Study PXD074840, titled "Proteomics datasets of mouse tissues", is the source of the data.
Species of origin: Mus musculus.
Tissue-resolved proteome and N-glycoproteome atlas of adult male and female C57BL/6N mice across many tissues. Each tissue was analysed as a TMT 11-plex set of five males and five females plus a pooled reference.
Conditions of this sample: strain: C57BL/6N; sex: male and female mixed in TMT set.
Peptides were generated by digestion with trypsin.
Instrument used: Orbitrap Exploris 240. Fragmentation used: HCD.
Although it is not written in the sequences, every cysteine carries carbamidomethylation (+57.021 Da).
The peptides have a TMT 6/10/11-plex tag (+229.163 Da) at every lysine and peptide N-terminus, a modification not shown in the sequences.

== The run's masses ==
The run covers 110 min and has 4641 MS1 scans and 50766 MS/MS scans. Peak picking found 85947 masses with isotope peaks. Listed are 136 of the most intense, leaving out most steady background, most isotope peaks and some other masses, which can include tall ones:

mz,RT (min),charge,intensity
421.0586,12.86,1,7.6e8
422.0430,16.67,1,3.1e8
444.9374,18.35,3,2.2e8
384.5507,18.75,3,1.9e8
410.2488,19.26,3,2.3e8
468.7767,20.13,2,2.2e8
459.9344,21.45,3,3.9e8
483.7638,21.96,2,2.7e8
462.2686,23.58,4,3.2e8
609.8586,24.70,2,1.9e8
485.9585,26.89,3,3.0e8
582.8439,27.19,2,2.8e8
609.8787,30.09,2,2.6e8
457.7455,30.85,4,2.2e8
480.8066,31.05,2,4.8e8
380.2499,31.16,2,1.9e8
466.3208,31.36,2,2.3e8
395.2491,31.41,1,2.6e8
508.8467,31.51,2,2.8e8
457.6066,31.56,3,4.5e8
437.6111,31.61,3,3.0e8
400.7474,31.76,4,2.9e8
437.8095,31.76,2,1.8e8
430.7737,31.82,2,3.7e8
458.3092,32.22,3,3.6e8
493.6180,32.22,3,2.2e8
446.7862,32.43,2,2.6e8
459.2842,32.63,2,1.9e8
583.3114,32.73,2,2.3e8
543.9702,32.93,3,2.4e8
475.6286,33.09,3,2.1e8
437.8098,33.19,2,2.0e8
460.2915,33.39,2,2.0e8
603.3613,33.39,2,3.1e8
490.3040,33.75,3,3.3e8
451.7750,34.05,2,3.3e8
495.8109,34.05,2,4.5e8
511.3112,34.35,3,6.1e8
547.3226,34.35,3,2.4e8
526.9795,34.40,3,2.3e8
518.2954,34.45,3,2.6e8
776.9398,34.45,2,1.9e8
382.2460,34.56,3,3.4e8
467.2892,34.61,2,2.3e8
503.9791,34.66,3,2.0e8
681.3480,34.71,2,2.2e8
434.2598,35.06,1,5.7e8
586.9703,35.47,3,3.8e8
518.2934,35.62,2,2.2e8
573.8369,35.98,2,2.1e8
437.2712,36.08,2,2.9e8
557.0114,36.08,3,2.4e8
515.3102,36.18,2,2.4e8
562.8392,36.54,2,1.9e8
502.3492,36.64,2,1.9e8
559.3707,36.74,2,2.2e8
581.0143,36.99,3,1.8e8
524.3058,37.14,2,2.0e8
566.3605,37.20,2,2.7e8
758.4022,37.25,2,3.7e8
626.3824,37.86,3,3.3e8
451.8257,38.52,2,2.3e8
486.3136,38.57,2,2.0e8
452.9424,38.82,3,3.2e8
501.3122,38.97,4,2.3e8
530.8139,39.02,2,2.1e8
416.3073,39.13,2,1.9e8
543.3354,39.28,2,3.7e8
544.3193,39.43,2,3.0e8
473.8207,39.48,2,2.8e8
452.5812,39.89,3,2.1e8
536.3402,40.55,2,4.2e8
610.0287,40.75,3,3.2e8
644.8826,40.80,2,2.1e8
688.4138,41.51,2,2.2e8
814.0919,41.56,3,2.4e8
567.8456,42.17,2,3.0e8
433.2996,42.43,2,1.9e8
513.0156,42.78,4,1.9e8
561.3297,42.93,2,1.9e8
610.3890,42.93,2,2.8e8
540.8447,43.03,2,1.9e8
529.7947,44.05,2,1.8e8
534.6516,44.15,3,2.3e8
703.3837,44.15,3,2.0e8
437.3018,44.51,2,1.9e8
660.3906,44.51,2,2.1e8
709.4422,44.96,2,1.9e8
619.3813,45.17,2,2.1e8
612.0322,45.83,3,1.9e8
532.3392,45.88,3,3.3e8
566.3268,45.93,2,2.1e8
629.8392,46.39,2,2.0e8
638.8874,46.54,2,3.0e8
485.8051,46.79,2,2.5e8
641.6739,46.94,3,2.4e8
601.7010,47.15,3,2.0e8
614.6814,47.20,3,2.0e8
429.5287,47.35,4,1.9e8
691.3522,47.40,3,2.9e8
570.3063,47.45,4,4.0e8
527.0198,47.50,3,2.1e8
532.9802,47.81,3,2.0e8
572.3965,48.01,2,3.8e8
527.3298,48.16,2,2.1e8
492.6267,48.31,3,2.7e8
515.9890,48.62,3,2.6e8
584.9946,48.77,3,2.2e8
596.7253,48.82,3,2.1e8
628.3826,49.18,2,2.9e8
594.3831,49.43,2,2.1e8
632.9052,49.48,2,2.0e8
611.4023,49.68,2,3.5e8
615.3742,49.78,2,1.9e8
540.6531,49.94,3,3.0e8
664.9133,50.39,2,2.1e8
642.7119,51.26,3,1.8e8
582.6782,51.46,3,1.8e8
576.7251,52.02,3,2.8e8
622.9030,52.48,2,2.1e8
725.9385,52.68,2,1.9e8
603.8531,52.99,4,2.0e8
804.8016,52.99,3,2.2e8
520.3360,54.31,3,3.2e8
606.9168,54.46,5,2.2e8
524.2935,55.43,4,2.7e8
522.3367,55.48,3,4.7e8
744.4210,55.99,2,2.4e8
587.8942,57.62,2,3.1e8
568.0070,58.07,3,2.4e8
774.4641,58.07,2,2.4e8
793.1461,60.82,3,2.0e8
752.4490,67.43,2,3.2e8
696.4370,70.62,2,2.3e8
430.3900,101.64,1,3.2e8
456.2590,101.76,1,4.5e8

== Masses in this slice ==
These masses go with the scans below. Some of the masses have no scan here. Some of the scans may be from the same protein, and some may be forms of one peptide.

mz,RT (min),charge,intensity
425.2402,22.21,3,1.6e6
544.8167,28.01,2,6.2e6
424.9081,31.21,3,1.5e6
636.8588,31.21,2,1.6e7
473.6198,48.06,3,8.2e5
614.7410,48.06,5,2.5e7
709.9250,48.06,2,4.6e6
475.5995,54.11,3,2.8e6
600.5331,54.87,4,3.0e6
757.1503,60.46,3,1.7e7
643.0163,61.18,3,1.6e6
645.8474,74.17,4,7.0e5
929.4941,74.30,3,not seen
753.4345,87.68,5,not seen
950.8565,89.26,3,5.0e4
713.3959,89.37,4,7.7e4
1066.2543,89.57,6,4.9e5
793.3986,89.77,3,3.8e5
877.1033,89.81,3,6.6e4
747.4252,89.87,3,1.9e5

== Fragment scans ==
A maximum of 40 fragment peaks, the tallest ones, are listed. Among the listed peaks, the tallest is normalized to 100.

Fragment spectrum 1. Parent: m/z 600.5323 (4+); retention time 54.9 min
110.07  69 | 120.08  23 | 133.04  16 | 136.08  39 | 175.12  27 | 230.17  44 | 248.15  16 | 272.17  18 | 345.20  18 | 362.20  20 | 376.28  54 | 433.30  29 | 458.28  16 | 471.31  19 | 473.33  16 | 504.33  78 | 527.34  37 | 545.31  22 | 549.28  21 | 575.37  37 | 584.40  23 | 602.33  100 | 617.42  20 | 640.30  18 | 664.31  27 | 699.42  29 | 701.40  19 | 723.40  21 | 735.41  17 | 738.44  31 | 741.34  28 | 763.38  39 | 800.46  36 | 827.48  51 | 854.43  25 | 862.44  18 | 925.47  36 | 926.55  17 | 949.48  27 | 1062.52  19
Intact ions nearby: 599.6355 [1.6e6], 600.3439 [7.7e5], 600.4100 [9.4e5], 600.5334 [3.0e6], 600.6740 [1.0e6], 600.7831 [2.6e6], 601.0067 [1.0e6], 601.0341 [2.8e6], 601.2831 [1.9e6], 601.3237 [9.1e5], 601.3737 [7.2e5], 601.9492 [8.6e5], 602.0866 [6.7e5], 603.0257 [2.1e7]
ID: DLSGVTDCMEHALTACHPR
Chance of being right: 99%
Competing matches: none
Source protein: Retinol dehydrogenase 16 (Rdh16, O54909)
Ion assignments:
175.12,y1 +R
272.17,y2 +P
640.30,y5 +ACH
741.34,y6 +T
854.43,y7 +L
925.47,y8 +A
1062.52,y9 +H
345.20,b1 +D
458.28,b2 +L
545.31,b3 +S
602.33,b4 +G
701.40,b5 +V
110.07,imm H
133.04,imm C(cam)
230.17,intact tag

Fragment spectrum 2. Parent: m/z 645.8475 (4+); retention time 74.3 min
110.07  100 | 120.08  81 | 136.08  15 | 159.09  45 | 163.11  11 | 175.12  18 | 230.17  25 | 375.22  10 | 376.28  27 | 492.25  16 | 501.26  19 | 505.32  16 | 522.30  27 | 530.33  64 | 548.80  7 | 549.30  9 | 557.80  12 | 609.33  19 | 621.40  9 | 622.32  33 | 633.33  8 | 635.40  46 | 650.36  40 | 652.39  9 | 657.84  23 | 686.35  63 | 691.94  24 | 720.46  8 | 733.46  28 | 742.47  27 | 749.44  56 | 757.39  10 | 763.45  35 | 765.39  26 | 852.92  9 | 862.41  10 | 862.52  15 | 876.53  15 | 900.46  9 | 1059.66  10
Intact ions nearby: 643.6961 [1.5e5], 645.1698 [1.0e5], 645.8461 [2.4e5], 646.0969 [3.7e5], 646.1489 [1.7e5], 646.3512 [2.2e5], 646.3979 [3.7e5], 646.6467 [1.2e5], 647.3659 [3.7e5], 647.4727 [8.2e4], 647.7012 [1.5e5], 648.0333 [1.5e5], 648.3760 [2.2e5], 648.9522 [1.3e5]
ID: HQNPGHTLEAGWFLLQYALR
Chance of being right: 99%
Competing matches: none
Source protein: N-acylglucosamine 2-epimerase (Renbp, P82343)
Ion assignments:
175.12,y1 +R
522.30,y4 +YAL
650.36,y5 +Q
763.45,y6 +L
876.53,y7 +L
609.33,b3 +HQN
900.46,b6 +PGH
501.26,b7²⁺ +T
557.80,b8²⁺ +L
622.32,b9²⁺ +E
657.84,b10²⁺ +A
686.35,b11²⁺ +G
852.92,b13²⁺ +WF
633.33,y5-NH3
492.25,b7-H2O²⁺
548.80,b8-H2O²⁺
110.07,imm H
120.08,imm F
136.08,imm Y
159.09,imm W
230.17,intact tag
549.30,b8-H2O²⁺ isotope
Probable second peptide in the scan: KFPLDPLITHVLPFEK (4+), giving y1 376.28, y2 505.32, y3 652.39, y4 749.44, y5 862.52, b5 1059.66

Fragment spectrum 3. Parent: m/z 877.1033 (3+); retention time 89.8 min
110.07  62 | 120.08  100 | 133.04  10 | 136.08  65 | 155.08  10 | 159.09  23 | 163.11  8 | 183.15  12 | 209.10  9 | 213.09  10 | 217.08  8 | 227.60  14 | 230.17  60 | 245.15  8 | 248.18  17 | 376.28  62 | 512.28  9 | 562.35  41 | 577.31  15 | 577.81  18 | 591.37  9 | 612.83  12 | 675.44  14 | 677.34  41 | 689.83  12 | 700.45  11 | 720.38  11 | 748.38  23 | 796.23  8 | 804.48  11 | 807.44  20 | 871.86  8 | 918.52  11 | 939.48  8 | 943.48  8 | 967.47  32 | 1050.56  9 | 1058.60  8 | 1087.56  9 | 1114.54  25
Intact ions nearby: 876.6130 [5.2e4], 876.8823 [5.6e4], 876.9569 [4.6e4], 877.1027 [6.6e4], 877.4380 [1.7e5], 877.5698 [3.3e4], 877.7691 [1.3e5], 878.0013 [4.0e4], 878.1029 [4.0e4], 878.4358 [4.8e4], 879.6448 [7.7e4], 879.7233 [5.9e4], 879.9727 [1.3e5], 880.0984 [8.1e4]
ID: TIFSECFYTMAMNELWK
Chance of being right: 99%
Competing matches: none
Source protein: N-acylglucosamine 2-epimerase (Renbp, P82343)
Ion assignments:
376.28,y1 +K
562.35,y2 +W
675.44,y3 +L
804.48,y4 +E
918.52,y5 +N
591.37,b3 +TIF
807.44,b5 +SE
967.47,b6 +C
1114.54,b7 +F
939.48,a6
217.08,int SE
120.08,imm F
133.04,imm C(cam)
136.08,imm Y
159.09,imm W
230.17,intact tag

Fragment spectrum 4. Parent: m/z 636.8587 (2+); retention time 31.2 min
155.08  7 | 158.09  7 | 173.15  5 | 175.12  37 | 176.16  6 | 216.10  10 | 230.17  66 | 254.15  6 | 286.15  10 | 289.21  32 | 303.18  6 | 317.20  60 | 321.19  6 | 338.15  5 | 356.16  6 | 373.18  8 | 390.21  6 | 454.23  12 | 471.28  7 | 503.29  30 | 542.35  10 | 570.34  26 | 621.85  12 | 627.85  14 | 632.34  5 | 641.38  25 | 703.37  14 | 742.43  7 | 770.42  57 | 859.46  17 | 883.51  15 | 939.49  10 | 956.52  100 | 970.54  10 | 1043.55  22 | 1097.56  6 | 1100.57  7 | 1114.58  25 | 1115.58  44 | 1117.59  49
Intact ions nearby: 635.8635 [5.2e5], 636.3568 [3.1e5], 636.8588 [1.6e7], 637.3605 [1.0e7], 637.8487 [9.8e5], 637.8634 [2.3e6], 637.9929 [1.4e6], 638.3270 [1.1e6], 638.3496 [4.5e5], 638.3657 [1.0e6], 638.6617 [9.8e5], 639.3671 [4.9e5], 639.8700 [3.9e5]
ID: SPGVAELSQR
Chance of being right: 99%
Competing matches: none
Source protein: Solute carrier family 22 member 1 (Slc22a1, O08966) (or a close relative)
Ion assignments:
175.12,y1 +R
303.18,y2 +Q
390.21,y3 +S
503.29,y4 +L
632.34,y5 +E
703.37,y6 +A
859.46,y8 +GV
956.52,y9 +P
317.20,b1 +S
471.28,b3 +PG
570.34,b4 +V
641.38,b5 +A
770.42,b6 +E
883.51,b7 +L
970.54,b8 +S
158.09,y1-NH3
286.15,y2-NH3
373.18,y3-NH3
939.49,y9-NH3
289.21,a1
542.35,a4
742.43,a6
627.85,precursor-H2O²⁺
155.08,int PG
216.10,int SQ
254.15,int PGV
454.23,int PGVAE
230.17,intact tag

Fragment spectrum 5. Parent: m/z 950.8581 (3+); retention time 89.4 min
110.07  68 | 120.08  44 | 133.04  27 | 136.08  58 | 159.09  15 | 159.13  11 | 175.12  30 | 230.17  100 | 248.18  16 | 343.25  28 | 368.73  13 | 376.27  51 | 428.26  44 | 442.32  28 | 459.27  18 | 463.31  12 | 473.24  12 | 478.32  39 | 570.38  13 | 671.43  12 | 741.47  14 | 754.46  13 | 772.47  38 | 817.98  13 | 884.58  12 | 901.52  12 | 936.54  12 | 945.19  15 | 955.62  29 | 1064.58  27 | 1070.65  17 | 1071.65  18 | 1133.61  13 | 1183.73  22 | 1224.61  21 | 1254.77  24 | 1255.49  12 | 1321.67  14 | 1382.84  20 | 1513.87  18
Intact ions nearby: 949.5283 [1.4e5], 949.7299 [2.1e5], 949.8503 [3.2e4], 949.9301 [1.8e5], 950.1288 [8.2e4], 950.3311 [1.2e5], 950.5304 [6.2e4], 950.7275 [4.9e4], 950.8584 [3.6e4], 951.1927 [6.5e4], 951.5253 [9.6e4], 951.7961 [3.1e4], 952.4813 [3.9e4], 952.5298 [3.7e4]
ID: LVQTTYECLMQAIDAVKPGVR
Chance of being right: 99%
Competing matches: none
Source protein: Methionine aminopeptidase 1 (Metap1, Q8BP48)
Ion assignments:
175.12,y1 +R
428.26,y4 +PGV
884.58,y6 +VK
955.62,y7 +A
478.32,y7²⁺
1070.65,y8 +D
1183.73,y9 +I
1254.77,y10 +A
1382.84,y11 +Q
1513.87,y12 +M
343.25,b1 +L
442.32,b2 +V
570.38,b3 +Q
671.43,b4 +T
772.47,b5 +T
1064.58,b7 +YE
1224.61,b8 +C
754.46,b5-H2O
945.19,precursor-NH3³⁺
133.04,imm C(cam)
136.08,imm Y
230.17,intact tag
1071.65,y8 isotope

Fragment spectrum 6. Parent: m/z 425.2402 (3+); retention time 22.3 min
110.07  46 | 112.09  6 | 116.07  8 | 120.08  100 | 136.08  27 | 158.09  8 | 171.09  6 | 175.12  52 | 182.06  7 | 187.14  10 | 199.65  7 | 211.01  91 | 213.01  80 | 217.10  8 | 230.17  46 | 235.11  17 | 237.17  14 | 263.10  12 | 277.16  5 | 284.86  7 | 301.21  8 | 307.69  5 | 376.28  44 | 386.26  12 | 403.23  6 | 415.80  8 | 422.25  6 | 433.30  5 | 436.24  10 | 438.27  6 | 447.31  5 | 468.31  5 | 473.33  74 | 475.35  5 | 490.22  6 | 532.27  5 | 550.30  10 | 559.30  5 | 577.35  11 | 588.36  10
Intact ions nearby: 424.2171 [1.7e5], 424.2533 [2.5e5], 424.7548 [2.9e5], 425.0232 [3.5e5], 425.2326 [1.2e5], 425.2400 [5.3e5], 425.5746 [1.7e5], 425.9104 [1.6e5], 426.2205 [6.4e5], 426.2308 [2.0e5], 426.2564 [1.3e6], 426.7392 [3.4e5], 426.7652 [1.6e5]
ID: RVEQELDR
Chance of being right: 90%
Competing matches: none
Source protein: N-acylglucosamine 2-epimerase (Renbp, P82343)
Ion assignments:
175.12,y1 +R
403.23,y3 +LD
532.27,y4 +E
307.69,b3²⁺ +RVE
436.24,b5²⁺ +QE
550.30,b7²⁺ +LD
158.09,y1-NH3
468.31,b2-NH3
112.09,imm R-NH3
230.17,intact tag

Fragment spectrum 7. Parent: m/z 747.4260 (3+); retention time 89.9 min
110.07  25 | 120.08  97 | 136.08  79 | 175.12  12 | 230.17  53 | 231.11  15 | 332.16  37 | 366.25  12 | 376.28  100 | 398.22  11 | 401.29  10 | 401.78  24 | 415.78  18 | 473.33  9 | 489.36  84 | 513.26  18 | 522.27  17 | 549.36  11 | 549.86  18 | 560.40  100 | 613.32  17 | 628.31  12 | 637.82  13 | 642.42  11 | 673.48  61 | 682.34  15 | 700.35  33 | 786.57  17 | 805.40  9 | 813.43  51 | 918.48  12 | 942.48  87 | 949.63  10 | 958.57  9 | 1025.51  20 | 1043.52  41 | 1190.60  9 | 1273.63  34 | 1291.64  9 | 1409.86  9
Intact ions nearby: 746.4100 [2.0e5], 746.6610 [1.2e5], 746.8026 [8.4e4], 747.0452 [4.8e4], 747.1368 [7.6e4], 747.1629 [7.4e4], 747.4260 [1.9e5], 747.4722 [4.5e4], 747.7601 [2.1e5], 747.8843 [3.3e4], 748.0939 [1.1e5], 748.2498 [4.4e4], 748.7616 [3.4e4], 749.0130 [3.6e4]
ID: GYYSLETFTYLLALK
Chance of being right: 99%
Competing matches: none
Source protein: Serine/threonine-protein phosphatase 6 catalytic subunit (Ppp6c, Q9CQR6)
Ion assignments:
376.28,y1 +K
489.36,y2 +L
560.40,y3 +A
673.48,y4 +L
786.57,y5 +L
949.63,y6 +Y
613.32,b3 +GYY
700.35,b4 +S
813.43,b5 +L
942.48,b6 +E
1043.52,b7 +T
1190.60,b8 +F
1291.64,b9 +T
682.34,b4-H2O
1025.51,b7-H2O
1273.63,b9-H2O
120.08,imm F
136.08,imm Y
230.17,intact tag

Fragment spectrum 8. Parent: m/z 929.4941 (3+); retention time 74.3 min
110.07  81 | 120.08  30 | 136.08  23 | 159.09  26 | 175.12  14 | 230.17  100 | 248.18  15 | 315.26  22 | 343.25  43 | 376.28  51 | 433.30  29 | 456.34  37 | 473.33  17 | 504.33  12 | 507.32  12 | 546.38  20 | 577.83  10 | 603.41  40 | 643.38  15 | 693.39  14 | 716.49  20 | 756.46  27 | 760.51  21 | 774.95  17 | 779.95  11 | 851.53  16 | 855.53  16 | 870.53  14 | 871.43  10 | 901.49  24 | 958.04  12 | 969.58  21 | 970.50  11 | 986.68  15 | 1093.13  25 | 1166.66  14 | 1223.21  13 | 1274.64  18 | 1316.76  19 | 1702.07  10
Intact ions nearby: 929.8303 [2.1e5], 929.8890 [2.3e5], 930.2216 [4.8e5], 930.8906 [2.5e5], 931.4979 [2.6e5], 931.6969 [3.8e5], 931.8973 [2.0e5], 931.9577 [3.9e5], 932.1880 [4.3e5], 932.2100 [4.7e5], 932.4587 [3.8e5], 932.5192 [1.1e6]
ID: GLWGLVNNAGISTPSGPNEWMK
Chance of being right: 90%
Competing matches: none
Source protein: Retinol dehydrogenase 16 (Rdh16, O54909)
Ion assignments:
376.28,y1 +K
507.32,y2 +M
693.39,y3 +W
1274.64,y9
643.38,b4
756.46,b5 +L
855.53,b6 +V
159.09,imm W
230.17,intact tag

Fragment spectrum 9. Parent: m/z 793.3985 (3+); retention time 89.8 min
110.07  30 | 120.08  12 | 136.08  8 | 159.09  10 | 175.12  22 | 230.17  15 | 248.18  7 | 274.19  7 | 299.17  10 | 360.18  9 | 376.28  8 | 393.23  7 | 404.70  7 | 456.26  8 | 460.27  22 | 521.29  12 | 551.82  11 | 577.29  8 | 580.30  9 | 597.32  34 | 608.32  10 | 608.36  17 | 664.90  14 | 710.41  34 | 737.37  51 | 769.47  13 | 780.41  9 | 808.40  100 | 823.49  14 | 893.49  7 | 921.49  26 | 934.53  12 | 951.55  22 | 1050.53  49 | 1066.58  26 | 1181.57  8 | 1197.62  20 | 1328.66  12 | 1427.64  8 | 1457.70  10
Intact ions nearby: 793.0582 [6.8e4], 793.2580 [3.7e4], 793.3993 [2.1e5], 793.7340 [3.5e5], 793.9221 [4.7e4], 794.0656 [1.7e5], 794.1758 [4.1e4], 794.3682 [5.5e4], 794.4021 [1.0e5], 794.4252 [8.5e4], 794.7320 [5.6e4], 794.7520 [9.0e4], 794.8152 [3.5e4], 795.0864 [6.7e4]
ID: YQSEAIEMMDQIIHWVR
Chance of being right: 99%
Competing matches: none
Source protein: N-acylglucosamine 2-epimerase (Renbp, P82343)
Ion assignments:
175.12,y1 +R
274.19,y2 +V
460.27,y3 +W
597.32,y4 +H
299.17,y4²⁺
710.41,y5 +I
823.49,y6 +I
951.55,y7 +Q
1066.58,y8 +D
1197.62,y9 +M
1328.66,y10 +M
1457.70,y11 +E
393.23,b1 +Y
521.29,b2 +Q
608.32,b3 +S
737.37,b4 +E
808.40,b5 +A
921.49,b6 +I
1050.53,b7 +E
1181.57,b8 +M
1427.64,b10 +MD
580.30,y4-NH3
934.53,y7-NH3
780.41,a5
893.49,a6
110.07,imm H
136.08,imm Y
159.09,imm W
230.17,intact tag

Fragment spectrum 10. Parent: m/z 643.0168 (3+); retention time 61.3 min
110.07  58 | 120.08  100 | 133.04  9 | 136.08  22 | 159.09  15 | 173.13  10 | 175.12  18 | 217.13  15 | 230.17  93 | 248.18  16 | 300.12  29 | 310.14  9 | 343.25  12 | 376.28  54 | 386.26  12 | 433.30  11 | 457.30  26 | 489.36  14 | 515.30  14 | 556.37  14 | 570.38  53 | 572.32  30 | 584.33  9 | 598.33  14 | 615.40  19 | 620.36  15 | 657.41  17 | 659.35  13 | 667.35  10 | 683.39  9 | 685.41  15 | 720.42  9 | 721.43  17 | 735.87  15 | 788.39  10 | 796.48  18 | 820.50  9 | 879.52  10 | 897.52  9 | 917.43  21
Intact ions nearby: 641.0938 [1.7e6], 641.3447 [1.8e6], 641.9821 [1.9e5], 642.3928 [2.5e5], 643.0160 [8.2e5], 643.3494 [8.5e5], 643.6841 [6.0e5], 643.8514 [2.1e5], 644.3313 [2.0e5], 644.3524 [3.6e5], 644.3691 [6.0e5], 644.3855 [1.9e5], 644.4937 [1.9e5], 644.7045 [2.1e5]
ID: GVALPETIEEAENLGR
Chance of being right: 99%
Competing matches: none
Source protein: Solute carrier family 22 member 1 (Slc22a1, O08966)
Ion assignments:
175.12,y1 +R
659.35,y6
788.39,y7 +E
917.43,y8 +E
735.87,y13²⁺
386.26,b2 +GV
457.30,b3 +A
570.38,b4 +L
796.48,b6 +PE
897.52,b7 +T
879.52,b7-H2O
230.17,intact tag

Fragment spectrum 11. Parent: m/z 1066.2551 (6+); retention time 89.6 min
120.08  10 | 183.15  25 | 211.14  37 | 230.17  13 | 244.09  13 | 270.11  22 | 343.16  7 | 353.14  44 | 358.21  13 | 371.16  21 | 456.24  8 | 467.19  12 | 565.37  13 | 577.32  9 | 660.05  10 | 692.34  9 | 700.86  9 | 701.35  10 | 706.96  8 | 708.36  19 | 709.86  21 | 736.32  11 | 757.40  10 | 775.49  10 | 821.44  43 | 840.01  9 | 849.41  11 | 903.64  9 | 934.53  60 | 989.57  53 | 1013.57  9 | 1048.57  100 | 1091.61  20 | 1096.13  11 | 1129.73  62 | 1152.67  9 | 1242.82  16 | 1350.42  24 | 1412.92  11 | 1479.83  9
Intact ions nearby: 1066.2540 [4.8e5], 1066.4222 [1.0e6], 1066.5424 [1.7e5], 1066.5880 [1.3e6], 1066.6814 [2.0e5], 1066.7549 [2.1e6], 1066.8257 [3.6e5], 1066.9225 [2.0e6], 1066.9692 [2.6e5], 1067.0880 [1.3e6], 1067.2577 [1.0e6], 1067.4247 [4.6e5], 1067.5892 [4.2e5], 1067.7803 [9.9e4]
ID: no reliable match

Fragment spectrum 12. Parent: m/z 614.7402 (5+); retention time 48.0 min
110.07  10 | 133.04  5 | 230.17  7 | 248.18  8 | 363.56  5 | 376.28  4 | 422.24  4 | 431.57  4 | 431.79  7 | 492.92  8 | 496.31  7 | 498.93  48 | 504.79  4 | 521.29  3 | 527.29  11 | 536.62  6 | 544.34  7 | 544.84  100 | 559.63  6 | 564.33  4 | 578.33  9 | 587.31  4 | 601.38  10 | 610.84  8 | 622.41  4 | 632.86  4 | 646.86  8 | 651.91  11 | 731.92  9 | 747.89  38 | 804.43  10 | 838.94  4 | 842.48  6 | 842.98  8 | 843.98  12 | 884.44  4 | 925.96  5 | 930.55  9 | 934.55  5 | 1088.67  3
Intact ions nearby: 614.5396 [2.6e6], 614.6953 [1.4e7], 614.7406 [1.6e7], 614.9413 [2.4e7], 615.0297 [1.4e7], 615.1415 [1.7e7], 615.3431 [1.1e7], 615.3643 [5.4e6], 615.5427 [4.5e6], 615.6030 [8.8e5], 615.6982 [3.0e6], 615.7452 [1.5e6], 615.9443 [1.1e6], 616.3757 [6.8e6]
ID: unassigned

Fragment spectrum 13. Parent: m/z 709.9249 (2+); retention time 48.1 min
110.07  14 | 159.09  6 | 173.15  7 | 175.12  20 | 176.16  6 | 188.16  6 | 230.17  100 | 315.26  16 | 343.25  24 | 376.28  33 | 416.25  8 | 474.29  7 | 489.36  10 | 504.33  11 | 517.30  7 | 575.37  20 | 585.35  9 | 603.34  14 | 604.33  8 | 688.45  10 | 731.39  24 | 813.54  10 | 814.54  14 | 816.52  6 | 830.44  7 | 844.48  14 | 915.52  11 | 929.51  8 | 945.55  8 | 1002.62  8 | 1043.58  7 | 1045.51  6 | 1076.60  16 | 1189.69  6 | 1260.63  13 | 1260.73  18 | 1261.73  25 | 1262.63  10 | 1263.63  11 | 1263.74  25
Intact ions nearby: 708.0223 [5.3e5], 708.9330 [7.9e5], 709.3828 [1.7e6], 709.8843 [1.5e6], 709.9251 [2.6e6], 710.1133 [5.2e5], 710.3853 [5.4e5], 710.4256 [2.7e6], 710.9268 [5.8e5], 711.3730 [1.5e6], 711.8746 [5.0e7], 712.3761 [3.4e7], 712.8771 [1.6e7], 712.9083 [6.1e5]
ID: IMEQIAQK
Chance of being right: 99%
Competing matches: none
Source protein: Solute carrier family 22 member 1 (Slc22a1, O08966)
Ion assignments:
376.28,y1 +K
504.33,y2 +Q
575.37,y3 +A
688.45,y4 +I
816.52,y5 +Q
945.55,y6 +E
1076.60,y7 +M
343.25,b1 +I
474.29,b2 +M
603.34,b3 +E
731.39,b4 +Q
844.48,b5 +I
915.52,b6 +A
1043.58,b7 +Q
315.26,a1
230.17,intact tag

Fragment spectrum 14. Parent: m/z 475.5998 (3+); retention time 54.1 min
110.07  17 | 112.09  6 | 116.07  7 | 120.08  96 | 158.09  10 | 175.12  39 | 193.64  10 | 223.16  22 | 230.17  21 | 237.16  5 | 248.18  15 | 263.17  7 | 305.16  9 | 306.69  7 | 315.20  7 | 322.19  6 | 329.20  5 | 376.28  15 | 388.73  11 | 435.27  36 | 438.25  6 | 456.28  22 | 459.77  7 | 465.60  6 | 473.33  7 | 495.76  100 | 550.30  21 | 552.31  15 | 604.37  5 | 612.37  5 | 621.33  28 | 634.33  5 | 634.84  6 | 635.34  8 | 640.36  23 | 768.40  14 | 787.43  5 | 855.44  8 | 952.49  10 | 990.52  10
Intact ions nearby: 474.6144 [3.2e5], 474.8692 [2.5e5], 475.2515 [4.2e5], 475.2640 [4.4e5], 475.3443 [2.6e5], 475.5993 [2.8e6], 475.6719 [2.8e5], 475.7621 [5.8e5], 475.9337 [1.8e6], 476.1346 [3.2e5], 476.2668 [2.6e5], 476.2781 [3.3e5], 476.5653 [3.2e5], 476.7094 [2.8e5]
ID: RSPSFADLFR
Chance of being right: 99%
Competing matches: none
Source protein: Solute carrier family 22 member 1 (Slc22a1, O08966)
Ion assignments:
175.12,y1 +R
322.19,y2 +F
435.27,y3 +L
550.30,y4 +D
621.33,y5 +A
768.40,y6 +F
855.44,y7 +S
952.49,y8 +P
193.64,b1²⁺ +R
237.16,b2²⁺ +S
329.20,b4²⁺ +PS
438.25,b6²⁺ +FA
990.52,b7 +D
495.76,b7²⁺
552.31,b8²⁺ +L
158.09,y1-NH3
305.16,y2-NH3
456.28,b2-NH3
640.36,b4-NH3
787.43,b5-NH3
112.09,imm R-NH3
120.08,imm F
230.17,intact tag

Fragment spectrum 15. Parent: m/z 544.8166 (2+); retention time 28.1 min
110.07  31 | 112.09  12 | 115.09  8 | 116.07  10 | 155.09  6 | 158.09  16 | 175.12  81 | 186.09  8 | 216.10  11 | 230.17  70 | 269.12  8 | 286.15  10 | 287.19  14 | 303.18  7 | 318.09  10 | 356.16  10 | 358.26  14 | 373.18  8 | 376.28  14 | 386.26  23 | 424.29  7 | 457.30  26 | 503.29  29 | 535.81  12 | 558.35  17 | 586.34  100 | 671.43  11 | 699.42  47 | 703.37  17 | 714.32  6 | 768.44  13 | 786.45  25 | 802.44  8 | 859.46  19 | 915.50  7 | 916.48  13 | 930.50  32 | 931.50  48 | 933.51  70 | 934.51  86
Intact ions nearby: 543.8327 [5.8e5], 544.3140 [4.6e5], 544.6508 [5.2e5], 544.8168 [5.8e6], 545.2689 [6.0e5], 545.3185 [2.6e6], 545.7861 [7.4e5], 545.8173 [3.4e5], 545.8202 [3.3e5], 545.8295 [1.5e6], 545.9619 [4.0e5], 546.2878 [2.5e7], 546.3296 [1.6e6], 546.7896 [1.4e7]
Relative to scan 4, the neutral mass is about 184.08 Da lighter. The peaks in common include that scan's y1, y2, y4 and y6. Shifted by that mass: that scan's b3 to 287.19 (b1 here), b4 to 386.26 (b2 here), b5 to 457.30 (b3 here), b6 to 586.34 (b4 here), b7 to 699.42 (b5 here).
ID: GVAELSQR
Chance of being right: 99%
Competing matches: none
Source protein: Solute carrier family 22 member 1 (Slc22a1, O08966) (or a close relative)
Ion assignments:
175.12,y1 +R
303.18,y2 +Q
503.29,y4 +LS
703.37,y6 +AE
802.44,y7 +V
287.19,b1 +G
386.26,b2 +V
457.30,b3 +A
586.34,b4 +E
699.42,b5 +L
786.45,b6 +S
158.09,y1-NH3
286.15,y2-NH3
373.18,y3-NH3
768.44,b6-H2O
358.26,a2
558.35,a4
671.43,a5
535.81,precursor-H2O²⁺
216.10,int SQ
112.09,imm R-NH3
230.17,intact tag

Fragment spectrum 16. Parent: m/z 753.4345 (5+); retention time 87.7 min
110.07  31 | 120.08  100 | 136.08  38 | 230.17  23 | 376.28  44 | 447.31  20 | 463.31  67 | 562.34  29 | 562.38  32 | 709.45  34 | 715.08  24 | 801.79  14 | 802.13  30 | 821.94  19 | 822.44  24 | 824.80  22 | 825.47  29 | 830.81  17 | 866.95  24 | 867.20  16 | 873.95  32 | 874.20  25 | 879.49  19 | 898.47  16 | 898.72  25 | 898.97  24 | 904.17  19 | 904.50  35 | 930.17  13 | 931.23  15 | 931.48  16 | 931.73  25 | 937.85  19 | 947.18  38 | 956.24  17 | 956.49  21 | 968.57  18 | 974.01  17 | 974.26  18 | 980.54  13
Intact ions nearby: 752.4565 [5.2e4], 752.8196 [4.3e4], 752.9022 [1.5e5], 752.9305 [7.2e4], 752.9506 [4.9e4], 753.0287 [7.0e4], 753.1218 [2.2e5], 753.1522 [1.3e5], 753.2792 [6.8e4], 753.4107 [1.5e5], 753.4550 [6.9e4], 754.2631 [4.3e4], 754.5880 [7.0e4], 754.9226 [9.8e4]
ID: not identified

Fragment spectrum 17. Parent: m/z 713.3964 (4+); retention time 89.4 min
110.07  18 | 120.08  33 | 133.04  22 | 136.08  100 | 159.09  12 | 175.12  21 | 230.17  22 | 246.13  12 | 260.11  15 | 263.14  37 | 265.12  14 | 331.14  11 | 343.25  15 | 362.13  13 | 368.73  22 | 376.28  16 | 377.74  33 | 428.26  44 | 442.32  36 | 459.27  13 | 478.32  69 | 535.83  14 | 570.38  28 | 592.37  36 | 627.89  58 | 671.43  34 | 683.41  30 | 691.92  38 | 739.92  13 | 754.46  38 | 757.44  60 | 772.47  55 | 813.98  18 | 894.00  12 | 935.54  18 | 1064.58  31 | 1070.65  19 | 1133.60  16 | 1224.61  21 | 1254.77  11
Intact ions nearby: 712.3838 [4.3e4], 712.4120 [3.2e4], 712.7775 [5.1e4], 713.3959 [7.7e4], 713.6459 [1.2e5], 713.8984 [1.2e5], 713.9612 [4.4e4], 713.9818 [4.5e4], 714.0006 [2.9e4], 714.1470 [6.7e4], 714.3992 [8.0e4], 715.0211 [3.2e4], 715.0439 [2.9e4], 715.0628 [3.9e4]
The same neutral mass as scan 5, at another charge and at about the same time. The peaks in common include scan 5's b5, b7, b8, y1, y4, y7²⁺, y8 and y10.
ID: LVQTTYECLMQAIDAVKPGVR
Chance of being right: 99%
Competing matches: none
Source protein: Methionine aminopeptidase 1 (Metap1, Q8BP48)
Ion assignments:
175.12,y1 +R
428.26,y4 +PGV
478.32,y7²⁺ +AVK
1070.65,y8 +D
535.83,y8²⁺
592.37,y9²⁺ +I
1254.77,y10 +A
627.89,y10²⁺
691.92,y11²⁺ +Q
757.44,y12²⁺ +M
813.98,y13²⁺ +L
894.00,y14²⁺ +C
343.25,b1 +L
442.32,b2 +V
570.38,b3 +Q
671.43,b4 +T
772.47,b5 +T
935.54,b6 +Y
1064.58,b7 +E
1224.61,b8 +C
683.41,y11-NH3²⁺
754.46,b5-H2O
260.11,int MQ
265.12,int TY
331.14,int MQA
133.04,imm C(cam)
136.08,imm Y
230.17,intact tag

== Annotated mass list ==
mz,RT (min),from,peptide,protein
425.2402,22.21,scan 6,RVEQELDR,Renbp
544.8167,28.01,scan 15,GVAELSQR,Slc22a1 (or a close relative)
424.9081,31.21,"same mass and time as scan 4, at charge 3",SPGVAELSQR,Slc22a1 (or a close relative)
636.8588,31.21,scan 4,SPGVAELSQR,Slc22a1 (or a close relative)
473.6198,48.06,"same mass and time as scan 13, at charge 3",IMEQIAQK,Slc22a1
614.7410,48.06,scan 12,unknown,-
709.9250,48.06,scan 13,IMEQIAQK,Slc22a1
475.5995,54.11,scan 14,RSPSFADLFR,Slc22a1
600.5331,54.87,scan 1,DLSGVTDCMEHALTACHPR,Rdh16
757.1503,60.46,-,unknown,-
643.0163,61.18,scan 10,GVALPETIEEAENLGR,Slc22a1
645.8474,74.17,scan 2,HQNPGHTLEAGWFLLQYALR,Renbp
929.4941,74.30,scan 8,GLWGLVNNAGISTPSGPNEWMK,Rdh16
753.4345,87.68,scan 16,unknown,-
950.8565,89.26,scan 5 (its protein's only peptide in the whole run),LVQTTYECLMQAIDAVKPGVR,Metap1 (rests on one peptide)
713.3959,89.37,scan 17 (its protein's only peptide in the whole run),LVQTTYECLMQAIDAVKPGVR,Metap1 (rests on one peptide)
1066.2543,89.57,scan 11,unknown,-
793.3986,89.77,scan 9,YQSEAIEMMDQIIHWVR,Renbp
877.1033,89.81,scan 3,TIFSECFYTMAMNELWK,Renbp
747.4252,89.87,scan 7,GYYSLETFTYLLALK,Ppp6c

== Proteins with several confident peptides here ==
- Scans 1 and 8: 2 peptides of Retinol dehydrogenase 16 (Rdh16, O54909). These scans cover residues 105-126 and 260-278 of its 317 residues.
- Scans 2, 3, 6 and 9: 4 peptides of N-acylglucosamine 2-epimerase (Renbp, P82343). These scans cover residues 14-21, 120-136, 143-159 and 243-262 of its 419 residues.
- Scans 4, 10, 13, 14 and 15: 5 peptides of Solute carrier family 22 member 1 (Slc22a1, O08966). These scans cover residues 52-61, 302-309, 331-340 and 519-534 of its 556 residues. 2 of the peptides could also come from a close relative.